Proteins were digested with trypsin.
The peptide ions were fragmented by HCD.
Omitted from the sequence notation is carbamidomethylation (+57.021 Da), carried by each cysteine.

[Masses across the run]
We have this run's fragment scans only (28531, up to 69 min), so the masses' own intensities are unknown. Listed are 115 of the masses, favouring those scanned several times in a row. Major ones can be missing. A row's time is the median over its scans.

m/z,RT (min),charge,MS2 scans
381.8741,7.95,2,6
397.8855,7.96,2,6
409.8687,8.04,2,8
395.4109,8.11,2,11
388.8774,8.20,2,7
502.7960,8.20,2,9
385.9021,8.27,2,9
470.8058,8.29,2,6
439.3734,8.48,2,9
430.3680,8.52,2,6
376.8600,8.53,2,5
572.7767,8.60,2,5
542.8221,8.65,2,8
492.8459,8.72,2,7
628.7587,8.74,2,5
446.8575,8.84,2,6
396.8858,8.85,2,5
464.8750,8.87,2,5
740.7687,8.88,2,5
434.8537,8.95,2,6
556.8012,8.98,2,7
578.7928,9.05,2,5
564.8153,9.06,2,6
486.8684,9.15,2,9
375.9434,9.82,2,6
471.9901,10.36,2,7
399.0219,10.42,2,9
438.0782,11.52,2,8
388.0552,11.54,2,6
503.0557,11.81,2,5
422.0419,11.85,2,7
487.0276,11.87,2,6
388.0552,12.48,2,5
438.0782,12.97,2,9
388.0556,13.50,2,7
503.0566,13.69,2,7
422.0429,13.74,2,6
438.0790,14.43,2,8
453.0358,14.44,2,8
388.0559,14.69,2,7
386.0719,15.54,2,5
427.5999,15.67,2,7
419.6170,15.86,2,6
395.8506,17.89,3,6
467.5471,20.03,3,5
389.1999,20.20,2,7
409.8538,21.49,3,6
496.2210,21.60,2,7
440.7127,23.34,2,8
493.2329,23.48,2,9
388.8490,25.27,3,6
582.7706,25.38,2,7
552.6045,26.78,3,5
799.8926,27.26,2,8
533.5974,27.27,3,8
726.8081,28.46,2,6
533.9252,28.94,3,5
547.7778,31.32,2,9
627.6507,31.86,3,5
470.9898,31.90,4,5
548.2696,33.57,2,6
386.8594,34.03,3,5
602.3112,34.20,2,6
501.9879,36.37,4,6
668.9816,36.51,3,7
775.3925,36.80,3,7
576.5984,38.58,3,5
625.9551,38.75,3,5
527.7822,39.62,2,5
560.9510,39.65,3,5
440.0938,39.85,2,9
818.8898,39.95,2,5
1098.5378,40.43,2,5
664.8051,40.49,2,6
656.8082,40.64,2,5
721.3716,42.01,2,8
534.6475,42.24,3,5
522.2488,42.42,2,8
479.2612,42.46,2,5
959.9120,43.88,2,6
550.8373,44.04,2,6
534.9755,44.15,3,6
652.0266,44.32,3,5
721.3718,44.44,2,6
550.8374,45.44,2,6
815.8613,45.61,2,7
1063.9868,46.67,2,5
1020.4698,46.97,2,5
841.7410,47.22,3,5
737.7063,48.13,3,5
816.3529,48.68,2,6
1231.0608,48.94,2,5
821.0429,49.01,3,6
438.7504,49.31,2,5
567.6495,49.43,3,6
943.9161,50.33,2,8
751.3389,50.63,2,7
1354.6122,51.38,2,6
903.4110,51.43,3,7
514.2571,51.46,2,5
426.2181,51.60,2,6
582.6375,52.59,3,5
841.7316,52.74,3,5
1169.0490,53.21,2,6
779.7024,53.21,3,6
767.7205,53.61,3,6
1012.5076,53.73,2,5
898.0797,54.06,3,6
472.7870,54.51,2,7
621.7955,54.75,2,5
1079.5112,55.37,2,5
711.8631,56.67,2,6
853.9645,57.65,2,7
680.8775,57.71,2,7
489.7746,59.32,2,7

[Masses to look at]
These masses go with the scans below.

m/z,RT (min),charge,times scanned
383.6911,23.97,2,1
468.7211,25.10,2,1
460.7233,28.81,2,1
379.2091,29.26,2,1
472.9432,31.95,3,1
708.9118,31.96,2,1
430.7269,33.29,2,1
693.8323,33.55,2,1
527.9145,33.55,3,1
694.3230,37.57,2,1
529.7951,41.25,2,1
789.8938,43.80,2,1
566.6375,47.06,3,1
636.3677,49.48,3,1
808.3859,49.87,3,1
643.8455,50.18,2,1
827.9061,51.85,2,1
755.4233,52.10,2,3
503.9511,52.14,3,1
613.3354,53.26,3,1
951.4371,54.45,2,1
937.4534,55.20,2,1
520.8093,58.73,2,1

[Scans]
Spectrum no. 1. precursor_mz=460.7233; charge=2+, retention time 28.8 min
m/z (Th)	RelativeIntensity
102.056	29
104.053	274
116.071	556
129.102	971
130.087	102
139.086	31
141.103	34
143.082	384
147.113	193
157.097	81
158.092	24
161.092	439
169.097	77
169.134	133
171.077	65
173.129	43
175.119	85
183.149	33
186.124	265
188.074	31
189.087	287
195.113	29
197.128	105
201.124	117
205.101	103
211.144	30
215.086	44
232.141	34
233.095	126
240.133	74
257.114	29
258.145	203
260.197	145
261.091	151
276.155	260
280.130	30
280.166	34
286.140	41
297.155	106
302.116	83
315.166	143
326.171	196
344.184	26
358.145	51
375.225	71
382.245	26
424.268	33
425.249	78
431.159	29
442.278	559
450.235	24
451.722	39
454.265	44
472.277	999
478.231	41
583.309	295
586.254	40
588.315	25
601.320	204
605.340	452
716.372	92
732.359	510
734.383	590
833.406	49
ID: STMEPVEK
How sure: 0.99
Not ruled out: n/a
Peaks accounted for:
- 102.06: imm E
- 104.05: imm M
- 129.10: y1-H2O+
- 130.09: y1-NH3+
- 147.11: y1+
- 161.09: a2+
- 171.08: b2-H2O+
- 189.09: b2+
- 258.15: y2-H2O+
- 276.16: y2+
- 302.12: b3-H2O+
- 326.17: int(EPV)
- 358.15: int(MEP)
- 375.23: y3+
- 431.16: b4-H2O+
- 451.72: parent-H2O++
- 454.27: y4-H2O+
- 472.28: y4+
- 583.31: y5-H2O+
- 601.32: y5+
- 732.36: y6+
- 833.41: y7+
Further peaks fit a co-eluting peptide: GKEYPLGR, 2+, precursor 460.25. Ions: y1+ 175.12, b2+ 186.12, y2+ 232.14, b3+ 315.17, y4+ 442.28, b4+ 478.23, y5+ 605.34, y6+ 734.38

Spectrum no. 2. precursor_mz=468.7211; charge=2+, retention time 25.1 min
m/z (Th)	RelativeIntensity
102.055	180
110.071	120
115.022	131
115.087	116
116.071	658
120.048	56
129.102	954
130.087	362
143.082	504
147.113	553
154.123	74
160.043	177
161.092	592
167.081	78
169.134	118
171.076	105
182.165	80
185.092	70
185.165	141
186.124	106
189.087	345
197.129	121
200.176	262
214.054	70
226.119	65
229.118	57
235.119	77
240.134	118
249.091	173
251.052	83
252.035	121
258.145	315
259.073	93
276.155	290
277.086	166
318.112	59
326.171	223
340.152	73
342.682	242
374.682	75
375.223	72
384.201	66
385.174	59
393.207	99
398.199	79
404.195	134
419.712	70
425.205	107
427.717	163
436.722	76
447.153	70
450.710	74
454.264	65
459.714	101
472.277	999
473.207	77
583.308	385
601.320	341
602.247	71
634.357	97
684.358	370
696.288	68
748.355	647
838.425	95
Against scan 1, the neutral mass is about 16.00 Da heavier. Recurring here: scan 1's b2+, y1+, y2+, y3+, y4+ and y5+. Moved by the same mass: that scan's y6+ to 748.36.
ID: STM(ox)EPVEK
How sure: 0.99
Not ruled out: n/a
Peaks accounted for:
- 102.06: imm E
- 129.10: y1-H2O+
- 130.09: y1-NH3+
- 147.11: y1+
- 161.09: a2+
- 169.13: int(PV-CO)
- 171.08: b2-H2O+
- 189.09: b2+
- 197.13: int(PV)
- 229.12: int(VE)
- 249.09: int(TM(ox))
- 258.15: y2-H2O+
- 259.07: int(M(ox)E-H2O)
- 276.16: y2+
- 277.09: int(M(ox)E)
- 318.11: b3-H2O+
- 326.17: int(EPV)
- 342.68: y6-CH4SO++
- 374.68: y6++
- 375.22: y3+
- 393.21: y7-CH4SO++
- 425.21: y7++
- 436.72: parent-CH4SO++
- 447.15: b4-H2O+
- 454.26: y4-H2O+
- 459.71: parent-H2O++
- 472.28: y4+
- 473.21: int(M(ox)EPV)
- 583.31: y5-H2O+
- 601.32: y5+
- 684.36: y6-CH4SO+
- 748.36: y6+

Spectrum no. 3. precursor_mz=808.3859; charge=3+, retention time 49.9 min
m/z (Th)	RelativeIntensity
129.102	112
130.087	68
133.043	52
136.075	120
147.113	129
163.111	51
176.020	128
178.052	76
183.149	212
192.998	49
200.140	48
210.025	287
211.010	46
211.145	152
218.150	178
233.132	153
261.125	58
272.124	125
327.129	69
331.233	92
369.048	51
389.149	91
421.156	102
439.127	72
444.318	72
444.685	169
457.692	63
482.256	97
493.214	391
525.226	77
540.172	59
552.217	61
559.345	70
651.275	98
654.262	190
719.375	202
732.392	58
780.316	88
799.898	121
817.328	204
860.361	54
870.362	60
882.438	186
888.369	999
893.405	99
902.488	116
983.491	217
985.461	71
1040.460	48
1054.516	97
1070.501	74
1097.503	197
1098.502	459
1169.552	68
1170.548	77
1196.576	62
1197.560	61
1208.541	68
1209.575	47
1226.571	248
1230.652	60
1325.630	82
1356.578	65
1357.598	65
ID: CLNHEYAPIVGDATYCDLIAK
How sure: 0.99
Not ruled out: n/a
Peaks accounted for:
- 129.10: y1-H2O+
- 130.09: y1-NH3+
- 133.04: a1+
- 136.08: imm Y
- 147.11: y1+
- 183.15: int(PI-CO)
- 200.14: y2-H2O+
- 211.15: int(PI)
- 218.15: y2+
- 272.12: int(VGD)
- 331.23: y3+
- 389.15: int(CDL)
- 439.13: int(YCD)
- 444.32: y4+
- 444.69: b7++
- 493.21: b8++
- 525.23: b4+
- 540.17: int(TYCD)
- 559.35: y5+
- 654.26: b5+
- 719.38: y6+
- 817.33: b6+
- 870.36: b7-H2O+
- 882.44: y7+
- 888.37: b7+
- 983.49: y8+
- 1054.52: y9+
- 1070.50: a9+
- 1098.50: b9+
- 1169.55: y10+
- 1170.55: y10+ iso1
- 1197.56: b10+
- 1226.57: y11+
- 1325.63: y12+

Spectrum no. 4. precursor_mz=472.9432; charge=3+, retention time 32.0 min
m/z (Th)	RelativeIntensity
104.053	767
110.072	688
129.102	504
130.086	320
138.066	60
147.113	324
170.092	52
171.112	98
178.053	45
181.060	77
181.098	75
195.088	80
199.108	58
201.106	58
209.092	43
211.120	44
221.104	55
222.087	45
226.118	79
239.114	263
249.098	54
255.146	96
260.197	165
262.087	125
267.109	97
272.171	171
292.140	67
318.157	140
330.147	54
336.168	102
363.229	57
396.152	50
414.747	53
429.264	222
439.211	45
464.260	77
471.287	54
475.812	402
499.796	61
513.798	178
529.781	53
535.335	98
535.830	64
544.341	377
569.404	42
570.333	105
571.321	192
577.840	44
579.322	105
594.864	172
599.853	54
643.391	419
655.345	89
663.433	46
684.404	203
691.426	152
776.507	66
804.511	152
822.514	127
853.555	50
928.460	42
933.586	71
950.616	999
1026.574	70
ID: MPTHPQRPLVLK
How sure: 0.99
Not ruled out: n/a
Peaks accounted for:
- 104.05: imm M
- 110.07: imm H
- 129.10: y1-H2O+
- 130.09: y1-NH3+
- 147.11: y1+
- 171.11: int(PT-CO)
- 181.10: int(PT-H2O)
- 199.11: int(PT)
- 201.11: a2+
- 211.12: int(TH-CO)
- 221.10: int(TH-H2O)
- 226.12: int(PQ)
- 239.11: int(TH)
- 260.20: y2+
- 318.16: int(PTH-H2O)
- 330.15: b3+
- 336.17: int(PTH)
- 363.23: y9+++
- 429.26: y11+++
- 475.81: y8++
- 529.78: b9++
- 535.83: y9-NH3++
- 544.34: y9++
- 569.40: y5+
- 579.32: b10++
- 594.86: y10++
- 643.39: y11++
- 691.43: int(PQRPLV)
- 853.56: y7+
- 933.59: y8-NH3+
- 950.62: y8+

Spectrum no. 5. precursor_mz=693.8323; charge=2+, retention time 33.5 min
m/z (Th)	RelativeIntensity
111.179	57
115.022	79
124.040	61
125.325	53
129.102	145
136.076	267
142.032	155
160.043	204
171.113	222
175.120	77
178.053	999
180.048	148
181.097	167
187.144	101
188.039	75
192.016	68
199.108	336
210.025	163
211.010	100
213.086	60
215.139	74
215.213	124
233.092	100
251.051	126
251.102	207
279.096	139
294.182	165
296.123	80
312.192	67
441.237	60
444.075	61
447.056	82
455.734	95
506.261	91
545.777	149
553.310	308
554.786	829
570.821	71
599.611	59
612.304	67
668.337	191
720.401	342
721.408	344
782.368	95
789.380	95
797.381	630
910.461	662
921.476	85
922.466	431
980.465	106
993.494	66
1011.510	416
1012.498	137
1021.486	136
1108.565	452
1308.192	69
ID: YDPTIEDSYRK
How sure: 0.99
Not ruled out: n/a
Peaks accounted for:
- 129.10: y1-H2O+
- 136.08: imm Y
- 171.11: int(PT-CO)
- 181.10: int(PT-H2O)
- 187.14: int(TI-CO)
- 199.11: int(PT)
- 213.09: int(DP)
- 215.14: int(TI)
- 251.10: a2+
- 279.10: b2+
- 294.18: int(PTI-H2O)
- 312.19: int(PTI)
- 441.24: int(PTIE)
- 455.73: y7++
- 506.26: y8++
- 545.78: y9-H2O++
- 553.31: y4+
- 554.79: y9++
- 612.30: y10++
- 668.34: y5+
- 797.38: y6+
- 910.46: y7+
- 993.49: y8-H2O+
- 1011.51: y8+
- 1108.57: y9+

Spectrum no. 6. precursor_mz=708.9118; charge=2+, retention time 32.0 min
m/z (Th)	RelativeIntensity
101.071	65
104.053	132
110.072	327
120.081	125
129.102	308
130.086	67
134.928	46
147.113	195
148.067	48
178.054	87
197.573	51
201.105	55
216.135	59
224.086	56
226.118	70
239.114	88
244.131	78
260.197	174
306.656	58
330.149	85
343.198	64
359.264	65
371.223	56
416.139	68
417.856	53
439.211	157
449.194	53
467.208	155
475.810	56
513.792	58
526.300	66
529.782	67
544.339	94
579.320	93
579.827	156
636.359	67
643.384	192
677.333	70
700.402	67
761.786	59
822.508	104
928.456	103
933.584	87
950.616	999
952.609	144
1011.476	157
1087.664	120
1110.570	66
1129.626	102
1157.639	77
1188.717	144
The same neutral mass as scan 4, in a different charge state and at about the same time. The peaks in common include scan 4's b9++, b10++, y1+, y2+, y8+, y8++, y9++ and y11++.
ID: MPTHPQRPLVLK
How sure: 0.99
Not ruled out: n/a
Peaks accounted for:
- 101.07: imm Q
- 104.05: imm M
- 110.07: imm H
- 129.10: y1-H2O+
- 130.09: y1-NH3+
- 147.11: y1+
- 201.11: a2+
- 226.12: int(PQ)
- 239.11: int(TH)
- 260.20: y2+
- 330.15: b3+
- 359.26: y3+
- 439.21: a4+
- 449.19: b4-H2O+
- 467.21: b4+
- 475.81: y8++
- 529.78: b9++
- 544.34: y9++
- 579.32: b10++
- 643.38: y11++
- 700.40: parent-NH3++
- 928.46: b8-NH3+
- 933.58: y8-NH3+
- 950.62: y8+
- 1087.66: y9+
- 1129.63: a10+
- 1157.64: b10+
- 1188.72: y10+

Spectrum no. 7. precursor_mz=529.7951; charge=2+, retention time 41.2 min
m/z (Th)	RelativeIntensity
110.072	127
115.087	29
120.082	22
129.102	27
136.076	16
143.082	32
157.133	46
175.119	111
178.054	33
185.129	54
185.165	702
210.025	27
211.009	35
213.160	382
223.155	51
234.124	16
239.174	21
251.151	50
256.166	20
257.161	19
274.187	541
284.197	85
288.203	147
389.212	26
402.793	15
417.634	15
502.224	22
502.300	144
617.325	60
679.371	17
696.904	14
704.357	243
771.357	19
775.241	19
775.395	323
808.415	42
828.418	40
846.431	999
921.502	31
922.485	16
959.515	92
ID: VLAASDLDVR
How sure: 0.99
Not ruled out: n/a
Peaks accounted for:
- 115.09: int(AA-CO)
- 143.08: int(AA)
- 157.13: int(LA-CO)
- 175.12: y1+
- 185.13: int(LA)
- 185.17: a2+
- 213.16: b2+
- 256.17: int(LAA)
- 257.16: y2-NH3+
- 274.19: y2+
- 284.20: b3+
- 389.21: y3+
- 502.30: y4+
- 617.33: y5+
- 704.36: y6+
- 775.40: y7+
- 828.42: y8-H2O+
- 846.43: y8+
- 959.52: y9+

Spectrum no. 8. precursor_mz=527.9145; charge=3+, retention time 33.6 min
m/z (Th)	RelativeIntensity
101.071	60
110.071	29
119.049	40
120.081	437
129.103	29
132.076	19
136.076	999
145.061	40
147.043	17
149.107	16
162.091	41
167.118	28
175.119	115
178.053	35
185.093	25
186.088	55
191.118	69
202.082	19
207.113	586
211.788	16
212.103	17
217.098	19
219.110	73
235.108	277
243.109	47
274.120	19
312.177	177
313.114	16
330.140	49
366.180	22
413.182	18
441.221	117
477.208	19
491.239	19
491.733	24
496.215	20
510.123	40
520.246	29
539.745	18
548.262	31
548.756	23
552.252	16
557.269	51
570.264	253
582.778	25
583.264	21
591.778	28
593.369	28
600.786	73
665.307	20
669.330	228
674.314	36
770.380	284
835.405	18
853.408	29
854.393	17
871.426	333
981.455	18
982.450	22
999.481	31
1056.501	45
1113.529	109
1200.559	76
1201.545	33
ID: YAFSGGQTTVEEHR
How sure: 0.99
Not ruled out: n/a
Peaks accounted for:
- 101.07: imm Q
- 110.07: imm H
- 120.08: imm F
- 136.08: imm Y
- 145.06: int(SG)
- 175.12: y1+
- 186.09: int(GQ)
- 202.08: int(SGG)
- 207.11: a2+
- 217.10: b2-H2O+
- 235.11: b2+
- 243.11: int(GGQ)
- 312.18: y2+
- 330.14: int(SGGQ)
- 441.22: y3+
- 491.24: y8-H2O++
- 491.73: y8-NH3++
- 520.25: y9-NH3++
- 548.26: y10-H2O++
- 548.76: y10-NH3++
- 552.25: y4-H2O+
- 557.27: y10++
- 570.26: y4+
- 591.78: y11-H2O++
- 600.79: y11++
- 665.31: y12-H2O++
- 669.33: y5+
- 674.31: y12++
- 770.38: y6+
- 853.41: y7-H2O+
- 854.39: y7-NH3+
- 871.43: y7+
- 982.45: y8-NH3+
- 999.48: y8+
- 1056.50: y9+
- 1113.53: y10+
- 1200.56: y11+

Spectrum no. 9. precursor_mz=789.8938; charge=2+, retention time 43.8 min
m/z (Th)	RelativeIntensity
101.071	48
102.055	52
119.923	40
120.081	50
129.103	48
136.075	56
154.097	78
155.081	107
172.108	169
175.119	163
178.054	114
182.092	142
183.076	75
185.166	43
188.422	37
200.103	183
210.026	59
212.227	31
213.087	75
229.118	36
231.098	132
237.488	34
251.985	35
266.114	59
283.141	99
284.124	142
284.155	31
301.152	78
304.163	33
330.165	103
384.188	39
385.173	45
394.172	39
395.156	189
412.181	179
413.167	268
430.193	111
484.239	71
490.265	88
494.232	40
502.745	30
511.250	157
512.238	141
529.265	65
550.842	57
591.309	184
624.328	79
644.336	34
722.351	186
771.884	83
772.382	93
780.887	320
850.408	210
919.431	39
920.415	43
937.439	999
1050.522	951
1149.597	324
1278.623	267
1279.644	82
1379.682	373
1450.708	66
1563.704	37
ID: QATEVISQMTSVER
How sure: 0.99
Not ruled out: n/a
Peaks accounted for:
- 101.07: a1+
- 102.06: imm E
- 172.11: a2+
- 175.12: y1+
- 182.09: b2-H2O+
- 183.08: b2-NH3+
- 200.10: b2+
- 213.09: int(TE-H2O)
- 229.12: int(EV)
- 231.10: int(TE)
- 283.14: b3-H2O+
- 284.12: b3-NH3+
- 301.15: b3+
- 304.16: y2+
- 330.17: int(TEV)
- 412.18: b4-H2O+
- 413.17: b4-NH3+
- 430.19: b4+
- 490.27: y4+
- 511.25: b5-H2O+
- 512.24: b5-NH3+
- 529.27: b5+
- 591.31: y5+
- 624.33: b6-H2O+
- 722.35: y6+
- 780.89: parent-H2O++
- 850.41: y7+
- 919.43: y8-H2O+
- 920.42: y8-NH3+
- 937.44: y8+
- 1050.52: y9+
- 1149.60: y10+
- 1278.62: y11+
- 1379.68: y12+
- 1450.71: y13+

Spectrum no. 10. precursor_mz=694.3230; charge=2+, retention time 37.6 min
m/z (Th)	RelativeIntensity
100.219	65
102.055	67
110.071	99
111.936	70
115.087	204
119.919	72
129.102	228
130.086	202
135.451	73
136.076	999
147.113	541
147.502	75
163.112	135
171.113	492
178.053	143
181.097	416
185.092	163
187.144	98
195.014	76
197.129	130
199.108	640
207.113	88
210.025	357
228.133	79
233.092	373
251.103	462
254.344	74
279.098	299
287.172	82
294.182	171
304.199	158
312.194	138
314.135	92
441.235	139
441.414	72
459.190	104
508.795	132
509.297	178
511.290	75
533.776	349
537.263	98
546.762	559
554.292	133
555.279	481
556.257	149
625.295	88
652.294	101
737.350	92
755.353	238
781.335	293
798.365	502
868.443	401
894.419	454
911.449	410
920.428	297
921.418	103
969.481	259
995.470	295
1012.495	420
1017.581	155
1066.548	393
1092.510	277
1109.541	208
Against scan 5, the neutral mass is about 0.98 Da heavier. Shared peaks include that scan's b2+. Moved by the same mass: that scan's y4+ to 554.29, y6+ to 798.37, y7+ to 911.45, y8+ to 1012.50, y9+ to 1109.54.
ID: YDPTIEDSYR(cit)K
How sure: 0.90
Not ruled out: n/a
Peaks accounted for:
- 102.06: imm E
- 129.10: y1-H2O+
- 130.09: y1-NH3+
- 136.08: imm Y
- 147.11: y1+
- 171.11: int(PT-CO)
- 181.10: int(PT-H2O)
- 199.11: int(PT)
- 251.10: a2+
- 279.10: b2+
- 287.17: y2-NH3+
- 294.18: int(PTI-H2O)
- 304.20: y2+
- 312.19: int(PTI)
- 314.14: int(DPT)
- 441.24: int(PTIE)
- 459.19: b4-H2O+
- 537.26: y4-NH3+
- 546.76: y9-NH3++
- 554.29: y4+
- 555.28: y9++
- 652.29: y5-NH3+
- 781.34: y6-NH3+
- 798.37: y6+
- 894.42: y7-NH3+
- 911.45: y7+
- 995.47: y8-NH3+
- 1012.50: y8+
- 1092.51: y9-NH3+
- 1109.54: y9+

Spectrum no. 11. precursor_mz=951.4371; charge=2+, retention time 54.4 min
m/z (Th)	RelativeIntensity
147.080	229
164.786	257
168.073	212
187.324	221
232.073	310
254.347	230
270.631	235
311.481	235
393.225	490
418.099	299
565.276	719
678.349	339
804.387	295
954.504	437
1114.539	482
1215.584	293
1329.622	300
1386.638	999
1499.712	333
ID: ACGNLGNTCYLLGDFAR
How sure: 0.99
Not ruled out: n/a
Peaks accounted for:
- 232.07: b2+
- 393.23: y3+
- 565.28: y5+
- 678.35: y6+
- 954.50: y8+
- 1114.54: y9+
- 1215.58: y10+
- 1329.62: y11+
- 1386.64: y12+
- 1499.71: y13+

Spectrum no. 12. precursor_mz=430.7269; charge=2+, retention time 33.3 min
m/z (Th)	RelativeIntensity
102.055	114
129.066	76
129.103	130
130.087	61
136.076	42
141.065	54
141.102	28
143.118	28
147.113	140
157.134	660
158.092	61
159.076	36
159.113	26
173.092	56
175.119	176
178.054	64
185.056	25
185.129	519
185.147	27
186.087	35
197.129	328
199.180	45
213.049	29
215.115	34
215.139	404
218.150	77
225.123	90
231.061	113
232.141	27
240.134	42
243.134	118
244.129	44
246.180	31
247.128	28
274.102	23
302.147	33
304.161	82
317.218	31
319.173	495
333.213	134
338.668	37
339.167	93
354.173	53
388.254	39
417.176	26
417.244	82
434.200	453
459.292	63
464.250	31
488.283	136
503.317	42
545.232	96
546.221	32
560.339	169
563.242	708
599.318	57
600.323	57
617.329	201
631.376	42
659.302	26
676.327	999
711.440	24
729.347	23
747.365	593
ID: LALEDSGR
How sure: 0.99
Not ruled out: n/a
Peaks accounted for:
- 102.06: imm E
- 157.13: a2+
- 158.09: y1-NH3+
- 175.12: y1+
- 185.13: b2+
- 215.12: y2-NH3+
- 215.14: int(LE-CO)
- 225.12: int(LE-H2O)
- 232.14: y2+
- 243.13: int(LE)
- 302.15: y3-NH3+
- 319.17: y3+
- 338.67: y6++
- 417.18: y4-NH3+
- 434.20: y4+
- 545.23: y5-H2O+
- 546.22: y5-NH3+
- 563.24: y5+
- 659.30: y6-NH3+
- 676.33: y6+
- 729.35: y7-H2O+
- 747.37: y7+

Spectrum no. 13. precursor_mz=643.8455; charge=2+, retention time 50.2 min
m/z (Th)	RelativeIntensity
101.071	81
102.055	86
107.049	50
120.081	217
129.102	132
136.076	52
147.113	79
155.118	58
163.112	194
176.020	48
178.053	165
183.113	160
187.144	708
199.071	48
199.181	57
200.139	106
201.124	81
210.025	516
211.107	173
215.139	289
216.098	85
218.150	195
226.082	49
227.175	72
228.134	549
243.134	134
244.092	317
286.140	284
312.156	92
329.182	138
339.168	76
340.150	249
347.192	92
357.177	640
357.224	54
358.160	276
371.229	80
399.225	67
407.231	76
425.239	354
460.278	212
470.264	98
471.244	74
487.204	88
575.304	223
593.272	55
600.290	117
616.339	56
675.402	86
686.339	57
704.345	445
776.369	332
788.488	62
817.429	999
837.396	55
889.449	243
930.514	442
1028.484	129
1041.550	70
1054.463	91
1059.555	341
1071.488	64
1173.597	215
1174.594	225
ID: INEIIEDLEAK
How sure: 0.99
Not ruled out: n/a
Peaks accounted for:
- 102.06: imm E
- 129.10: y1-H2O+
- 147.11: y1+
- 199.18: int(II-CO)
- 200.14: a2+
- 201.12: y2-NH3+
- 211.11: b2-NH3+
- 215.14: int(EI-CO)
- 216.10: int(NE-CO)
- 218.15: y2+
- 226.08: int(NE-H2O)
- 227.18: int(II)
- 228.13: b2+
- 243.13: int(EI)
- 244.09: int(NE)
- 329.18: a3+
- 339.17: b3-H2O+
- 340.15: b3-NH3+
- 347.19: y3+
- 357.18: b3+
- 358.16: int(IED)
- 460.28: y4+
- 470.26: b4+
- 471.24: int(IIED)
- 487.20: int(EDLE)
- 575.30: y5+
- 686.34: y6-H2O+
- 704.35: y6+
- 817.43: y7+
- 930.51: y8+
- 1041.55: y9-H2O+
- 1059.56: y9+
- 1173.60: y10+
Further peaks fit a co-eluting peptide: IGDIICEVVNR, 2+, precursor 644.34. Ions: b3+ 286.14, b4+ 399.23, y5+ 616.34, y6+ 776.37, y10+ 1174.59

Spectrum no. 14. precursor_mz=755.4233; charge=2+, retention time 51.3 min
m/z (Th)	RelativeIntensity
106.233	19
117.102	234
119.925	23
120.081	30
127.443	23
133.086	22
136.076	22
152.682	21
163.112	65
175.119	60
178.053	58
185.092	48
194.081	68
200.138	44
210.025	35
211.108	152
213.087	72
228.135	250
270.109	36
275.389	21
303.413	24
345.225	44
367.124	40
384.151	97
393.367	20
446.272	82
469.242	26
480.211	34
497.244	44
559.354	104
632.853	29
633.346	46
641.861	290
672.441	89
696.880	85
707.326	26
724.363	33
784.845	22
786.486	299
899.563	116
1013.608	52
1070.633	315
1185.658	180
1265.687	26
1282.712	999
ID: VQPNGDINLLTGIR
How sure: 0.99
Not ruled out: n/a
Peaks accounted for:
- 175.12: y1+
- 200.14: a2+
- 211.11: b2-NH3+
- 228.14: b2+
- 345.23: y3+
- 384.15: int(PNGD)
- 446.27: y4+
- 559.35: y5+
- 632.85: y12-H2O++
- 633.35: y12-NH3++
- 641.86: y12++
- 672.44: y6+
- 696.88: y13-H2O++
- 724.36: b7+
- 786.49: y7+
- 899.56: y8+
- 1185.66: y11+
- 1265.69: y12-NH3+
- 1282.71: y12+

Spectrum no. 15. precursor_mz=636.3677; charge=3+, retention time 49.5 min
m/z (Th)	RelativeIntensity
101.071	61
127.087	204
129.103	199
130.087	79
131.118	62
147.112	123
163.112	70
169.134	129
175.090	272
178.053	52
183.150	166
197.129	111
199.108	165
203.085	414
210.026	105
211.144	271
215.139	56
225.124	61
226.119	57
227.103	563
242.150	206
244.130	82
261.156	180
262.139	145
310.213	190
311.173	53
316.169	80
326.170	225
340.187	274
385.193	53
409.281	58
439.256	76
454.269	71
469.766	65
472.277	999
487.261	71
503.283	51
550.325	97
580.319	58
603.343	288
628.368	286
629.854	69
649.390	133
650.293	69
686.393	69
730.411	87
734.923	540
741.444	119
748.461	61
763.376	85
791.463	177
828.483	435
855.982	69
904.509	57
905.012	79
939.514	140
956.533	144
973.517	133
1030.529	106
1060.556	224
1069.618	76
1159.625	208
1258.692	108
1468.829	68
ID: VPELPLVVSDKVQEINK
How sure: 0.99
Not ruled out: n/a
Peaks accounted for:
- 101.07: imm Q
- 129.10: y1-H2O+
- 130.09: y1-NH3+
- 147.11: y1+
- 169.13: a2+
- 197.13: b2+
- 244.13: y2-NH3+
- 261.16: y2+
- 310.21: int(PLV)
- 316.17: y5++
- 326.17: b3+
- 340.19: int(PEL)
- 409.28: int(PLVV)
- 439.26: b4+
- 487.26: y8++
- 503.28: y4+
- 550.33: int(PELPL)
- 580.32: y10++
- 603.34: y16+++
- 629.85: y11++
- 649.39: b6+
- 686.39: y12++
- 730.41: y6+
- 734.92: y13++
- 748.46: b7+
- 791.46: y14++
- 855.98: y15++
- 904.51: y16++
- 905.01: y16++ iso1
- 973.52: y8+
- 1060.56: y9+
- 1159.63: y10+
- 1258.69: y11+
- 1468.83: y13+

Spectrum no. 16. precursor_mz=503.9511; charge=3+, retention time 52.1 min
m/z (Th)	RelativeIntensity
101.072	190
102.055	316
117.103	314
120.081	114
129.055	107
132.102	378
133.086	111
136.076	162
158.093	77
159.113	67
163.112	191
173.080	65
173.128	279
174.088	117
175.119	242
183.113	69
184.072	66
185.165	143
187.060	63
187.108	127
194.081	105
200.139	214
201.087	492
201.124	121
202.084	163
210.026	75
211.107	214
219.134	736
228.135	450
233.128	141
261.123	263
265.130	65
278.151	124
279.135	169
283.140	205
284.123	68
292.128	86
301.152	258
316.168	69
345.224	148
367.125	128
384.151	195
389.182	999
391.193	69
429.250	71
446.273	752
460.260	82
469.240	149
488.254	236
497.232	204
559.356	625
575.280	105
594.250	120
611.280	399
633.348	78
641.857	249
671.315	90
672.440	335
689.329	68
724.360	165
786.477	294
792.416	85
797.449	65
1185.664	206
The same neutral mass as scan 14, at another charge. Recurring here: scan 14's y1+, y3+, y4+, y5+, y6+, y7+, y11+ and y12++.
ID: VQPNGDINLLTGIR
How sure: 0.99
Not ruled out: n/a
Peaks accounted for:
- 101.07: imm Q
- 158.09: y1-NH3+
- 175.12: y1+
- 200.14: a2+
- 211.11: b2-NH3+
- 228.14: b2+
- 345.22: y3+
- 384.15: int(PNGD)
- 429.25: y4-NH3+
- 446.27: y4+
- 497.23: int(PNGDI)
- 559.36: y5+
- 594.25: b6-NH3+
- 611.28: b6+
- 633.35: y12-NH3++
- 641.86: y12++
- 672.44: y6+
- 724.36: b7+
- 786.48: y7+
- 1185.66: y11+

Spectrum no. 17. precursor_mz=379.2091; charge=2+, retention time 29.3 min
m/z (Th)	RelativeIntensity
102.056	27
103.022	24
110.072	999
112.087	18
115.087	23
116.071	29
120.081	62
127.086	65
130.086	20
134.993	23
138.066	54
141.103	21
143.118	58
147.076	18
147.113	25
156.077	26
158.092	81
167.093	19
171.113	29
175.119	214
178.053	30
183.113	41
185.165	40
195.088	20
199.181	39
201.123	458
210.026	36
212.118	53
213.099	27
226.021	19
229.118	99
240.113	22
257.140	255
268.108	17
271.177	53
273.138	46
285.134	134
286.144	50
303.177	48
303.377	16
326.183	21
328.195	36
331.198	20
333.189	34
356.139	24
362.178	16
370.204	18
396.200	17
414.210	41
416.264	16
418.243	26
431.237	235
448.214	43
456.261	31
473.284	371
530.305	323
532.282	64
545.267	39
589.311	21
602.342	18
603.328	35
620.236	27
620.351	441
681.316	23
ID: HFGAGLR
How sure: 0.98
Not ruled out: n/a
Peaks accounted for:
- 110.07: imm H
- 112.09: imm R-NH3
- 120.08: imm F
- 143.12: int(GL-CO)
- 158.09: y1-NH3+
- 171.11: int(GL)
- 175.12: y1+
- 257.14: a2+
- 271.18: y2-NH3+
- 285.13: b2+
- 328.20: y3-NH3+
- 370.20: parent-H2O++
- 416.26: y4+
- 456.26: y5-NH3+
- 473.28: y5+
- 603.33: y6-NH3+
- 620.35: y6+

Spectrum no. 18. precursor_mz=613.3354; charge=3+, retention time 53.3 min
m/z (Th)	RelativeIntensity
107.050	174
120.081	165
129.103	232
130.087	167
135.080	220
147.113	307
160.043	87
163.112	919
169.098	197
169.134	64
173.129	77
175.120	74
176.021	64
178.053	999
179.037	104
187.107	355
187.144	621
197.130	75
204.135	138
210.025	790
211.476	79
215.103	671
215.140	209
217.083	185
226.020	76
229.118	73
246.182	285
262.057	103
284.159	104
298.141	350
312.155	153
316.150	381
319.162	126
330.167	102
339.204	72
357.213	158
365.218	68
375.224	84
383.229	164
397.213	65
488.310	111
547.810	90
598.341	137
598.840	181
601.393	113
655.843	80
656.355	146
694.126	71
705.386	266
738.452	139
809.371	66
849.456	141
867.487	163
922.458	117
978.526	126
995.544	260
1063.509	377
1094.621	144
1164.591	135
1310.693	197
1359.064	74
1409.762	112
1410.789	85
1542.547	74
ID: VDTIVDTVQEHLIEVK
How sure: 0.99
Not ruled out: n/a
Peaks accounted for:
- 129.10: y1-H2O+
- 130.09: y1-NH3+
- 147.11: y1+
- 187.11: a2+
- 215.10: b2+
- 246.18: y2+
- 298.14: b3-H2O+
- 312.16: int(DTI-H2O)
- 316.15: b3+
- 330.17: int(DTI)
- 357.21: y3-H2O+
- 375.22: y3+
- 488.31: y4+
- 547.81: y9++
- 598.34: y10++
- 598.84: y10++ iso1
- 601.39: y5+
- 655.84: y11++
- 705.39: y12++
- 738.45: y6+
- 867.49: y7+
- 978.53: y8-NH3+
- 995.54: y8+
- 1094.62: y9+
- 1310.69: y11+
- 1409.76: y12+

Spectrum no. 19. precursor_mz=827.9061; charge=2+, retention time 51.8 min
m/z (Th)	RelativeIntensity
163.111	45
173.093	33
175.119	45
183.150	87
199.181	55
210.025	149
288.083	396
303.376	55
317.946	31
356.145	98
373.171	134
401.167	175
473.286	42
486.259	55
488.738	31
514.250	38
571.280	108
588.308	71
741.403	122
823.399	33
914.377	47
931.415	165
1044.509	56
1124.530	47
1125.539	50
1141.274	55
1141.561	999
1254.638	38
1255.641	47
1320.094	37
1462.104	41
ID: DGDLLPINNDDNLAR
How sure: 0.99
Not ruled out: n/a
Peaks accounted for:
- 175.12: y1+
- 288.08: b3+
- 373.17: a4+
- 401.17: b4+
- 473.29: y4+
- 486.26: a5+
- 514.25: b5+
- 571.28: y10++
- 588.31: y5+
- 931.42: y8+
- 1044.51: y9+
- 1124.53: y10-NH3+
- 1125.54: y10-NH3+ iso1
- 1141.56: y10+
- 1254.64: y11+
- 1255.64: y11+ iso1

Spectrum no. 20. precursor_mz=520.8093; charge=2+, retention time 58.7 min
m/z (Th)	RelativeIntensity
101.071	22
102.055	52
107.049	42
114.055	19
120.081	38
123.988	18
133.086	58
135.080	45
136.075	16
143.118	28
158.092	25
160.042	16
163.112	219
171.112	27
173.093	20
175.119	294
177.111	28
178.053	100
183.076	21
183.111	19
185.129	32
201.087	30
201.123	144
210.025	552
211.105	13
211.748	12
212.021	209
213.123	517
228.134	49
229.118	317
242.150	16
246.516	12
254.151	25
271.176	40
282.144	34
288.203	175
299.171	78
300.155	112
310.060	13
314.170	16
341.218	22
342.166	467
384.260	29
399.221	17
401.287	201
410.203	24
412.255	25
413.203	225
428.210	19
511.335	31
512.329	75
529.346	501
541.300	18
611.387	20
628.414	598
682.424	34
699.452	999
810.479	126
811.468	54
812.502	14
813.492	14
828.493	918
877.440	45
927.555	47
ID: (ac)-AVEAVQILR
How sure: 0.99
Not ruled out: n/a
Peaks accounted for:
- 101.07: imm Q
- 102.06: imm E
- 114.06: b1+
- 143.12: int(AV-CO)
- 158.09: y1-NH3+
- 171.11: int(AV)
- 173.09: int(EA-CO)
- 175.12: y1+
- 183.08: int(EA-H2O)
- 185.13: a2+
- 201.09: int(EA)
- 201.12: int(VE-CO)
- 213.12: b2+
- 228.13: int(VQ)
- 229.12: int(VE)
- 242.15: int(QI)
- 271.18: y2-NH3+
- 282.14: int(VEA-H2O)
- 288.20: y2+
- 299.17: int(AVQ)
- 300.16: int(VEA)
- 314.17: a3+
- 341.22: int(VQI)
- 342.17: b3+
- 384.26: y3-NH3+
- 399.22: int(VEAV)
- 401.29: y3+
- 412.26: int(AVQI)
- 413.20: b4+
- 511.34: y4-H2O+
- 529.35: y4+
- 611.39: y5-NH3+
- 628.41: y5+
- 682.42: y6-NH3+
- 699.45: y6+
- 810.48: y7-H2O+
- 811.47: y7-NH3+
- 828.49: y7+
- 927.56: y8+

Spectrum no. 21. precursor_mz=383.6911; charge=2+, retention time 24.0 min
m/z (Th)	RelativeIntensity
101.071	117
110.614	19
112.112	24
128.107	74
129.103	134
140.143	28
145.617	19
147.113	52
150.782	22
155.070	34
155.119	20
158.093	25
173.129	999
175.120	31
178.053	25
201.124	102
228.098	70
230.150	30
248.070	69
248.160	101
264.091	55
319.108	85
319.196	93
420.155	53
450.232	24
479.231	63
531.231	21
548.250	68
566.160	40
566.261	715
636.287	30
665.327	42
ID: TVSCATK
How sure: 0.98
Not ruled out: n/a
Peaks accounted for:
- 129.10: y1-H2O+
- 147.11: y1+
- 173.13: a2+
- 201.12: b2+
- 230.15: y2-H2O+
- 248.07: int(SC)
- 248.16: y2+
- 319.11: int(SCA)
- 319.20: y3+
- 420.16: int(SCAT)
- 479.23: y4+
- 548.25: y5-H2O+
- 566.26: y5+
- 665.33: y6+

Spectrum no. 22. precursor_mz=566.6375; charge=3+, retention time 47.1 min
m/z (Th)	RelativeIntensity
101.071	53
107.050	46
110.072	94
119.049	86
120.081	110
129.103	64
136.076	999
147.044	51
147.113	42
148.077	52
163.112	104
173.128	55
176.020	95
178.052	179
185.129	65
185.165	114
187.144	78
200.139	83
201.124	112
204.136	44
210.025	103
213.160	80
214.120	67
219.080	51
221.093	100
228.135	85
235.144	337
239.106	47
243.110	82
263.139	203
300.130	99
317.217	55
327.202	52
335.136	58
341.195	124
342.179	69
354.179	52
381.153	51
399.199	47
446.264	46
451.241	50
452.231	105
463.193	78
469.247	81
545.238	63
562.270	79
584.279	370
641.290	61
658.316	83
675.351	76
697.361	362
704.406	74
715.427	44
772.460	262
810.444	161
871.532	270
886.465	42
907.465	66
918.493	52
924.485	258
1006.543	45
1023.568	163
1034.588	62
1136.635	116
ID: YGNQVLVNLIDQHGK
How sure: 0.99
Not ruled out: n/a
Peaks accounted for:
- 101.07: imm Q
- 110.07: imm H
- 129.10: y1-H2O+
- 136.08: imm Y
- 147.11: y1+
- 185.17: int(VL-CO)
- 200.14: int(QV-CO)
- 204.14: y2+
- 213.16: int(VL)
- 214.12: int(VN)
- 221.09: b2+
- 228.14: int(QV)
- 243.11: int(NQ)
- 300.13: int(GNQ)
- 327.20: int(LVN)
- 335.14: b3+
- 341.20: y3+
- 342.18: int(NQV)
- 381.15: int(DQH)
- 399.20: int(GNQV)
- 451.24: y4-H2O+
- 452.23: y4-NH3+
- 463.19: b4+
- 469.25: y4+
- 545.24: b5-NH3+
- 562.27: b5+
- 584.28: y5+
- 658.32: b6-NH3+
- 675.35: b6+
- 697.36: y6+
- 810.44: y7+
- 907.47: y8-NH3+
- 924.49: y8+
- 1006.54: y9-NH3+
- 1023.57: y9+
- 1136.64: y10+
Further peaks fit a co-eluting peptide: VYVGGLVEGIK, 2+, precursor 567.33. Ions: b2+ 263.14, y3+ 317.22, y4+ 446.26, y8+ 772.46, y10+ 1034.59

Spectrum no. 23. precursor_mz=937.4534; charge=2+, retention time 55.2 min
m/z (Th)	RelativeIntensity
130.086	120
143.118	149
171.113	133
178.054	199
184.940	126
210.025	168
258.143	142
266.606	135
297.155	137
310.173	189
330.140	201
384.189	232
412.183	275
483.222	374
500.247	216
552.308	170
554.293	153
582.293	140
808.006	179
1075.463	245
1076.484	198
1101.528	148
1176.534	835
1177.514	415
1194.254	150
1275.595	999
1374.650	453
ID: GLSGNAVVTSFCEELYK
How sure: 0.99
Not ruled out: n/a
Peaks accounted for:
- 130.09: y1-NH3+
- 143.12: a2+
- 171.11: b2+
- 258.14: b3+
- 297.16: b4-H2O+
- 310.17: y2+
- 330.14: int(SGNA)
- 412.18: b5-NH3+
- 483.22: b6-NH3+
- 500.25: b6+
- 552.31: y4+
- 582.29: b7-NH3+
- 1075.46: y8+
- 1176.53: y9+
- 1275.60: y10+
- 1374.65: y11+

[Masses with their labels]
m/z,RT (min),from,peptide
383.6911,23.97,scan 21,TVSCATK
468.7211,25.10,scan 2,STM(ox)EPVEK
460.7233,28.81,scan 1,STMEPVEK
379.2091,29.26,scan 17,HFGAGLR
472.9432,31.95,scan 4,MPTHPQRPLVLK
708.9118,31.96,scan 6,MPTHPQRPLVLK
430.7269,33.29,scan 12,LALEDSGR
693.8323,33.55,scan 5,YDPTIEDSYRK
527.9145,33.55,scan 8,YAFSGGQTTVEEHR
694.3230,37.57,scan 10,YDPTIEDSYR(cit)K
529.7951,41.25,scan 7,VLAASDLDVR
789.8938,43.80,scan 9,QATEVISQMTSVER
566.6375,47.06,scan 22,YGNQVLVNLIDQHGK
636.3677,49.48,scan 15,VPELPLVVSDKVQEINK
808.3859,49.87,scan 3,CLNHEYAPIVGDATYCDLIAK
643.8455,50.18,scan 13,INEIIEDLEAK
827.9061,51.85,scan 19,DGDLLPINNDDNLAR
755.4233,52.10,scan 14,VQPNGDINLLTGIR
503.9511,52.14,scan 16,VQPNGDINLLTGIR
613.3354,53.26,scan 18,VDTIVDTVQEHLIEVK
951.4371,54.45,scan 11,ACGNLGNTCYLLGDFAR
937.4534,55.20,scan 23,GLSGNAVVTSFCEELYK
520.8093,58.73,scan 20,(ac)-AVEAVQILR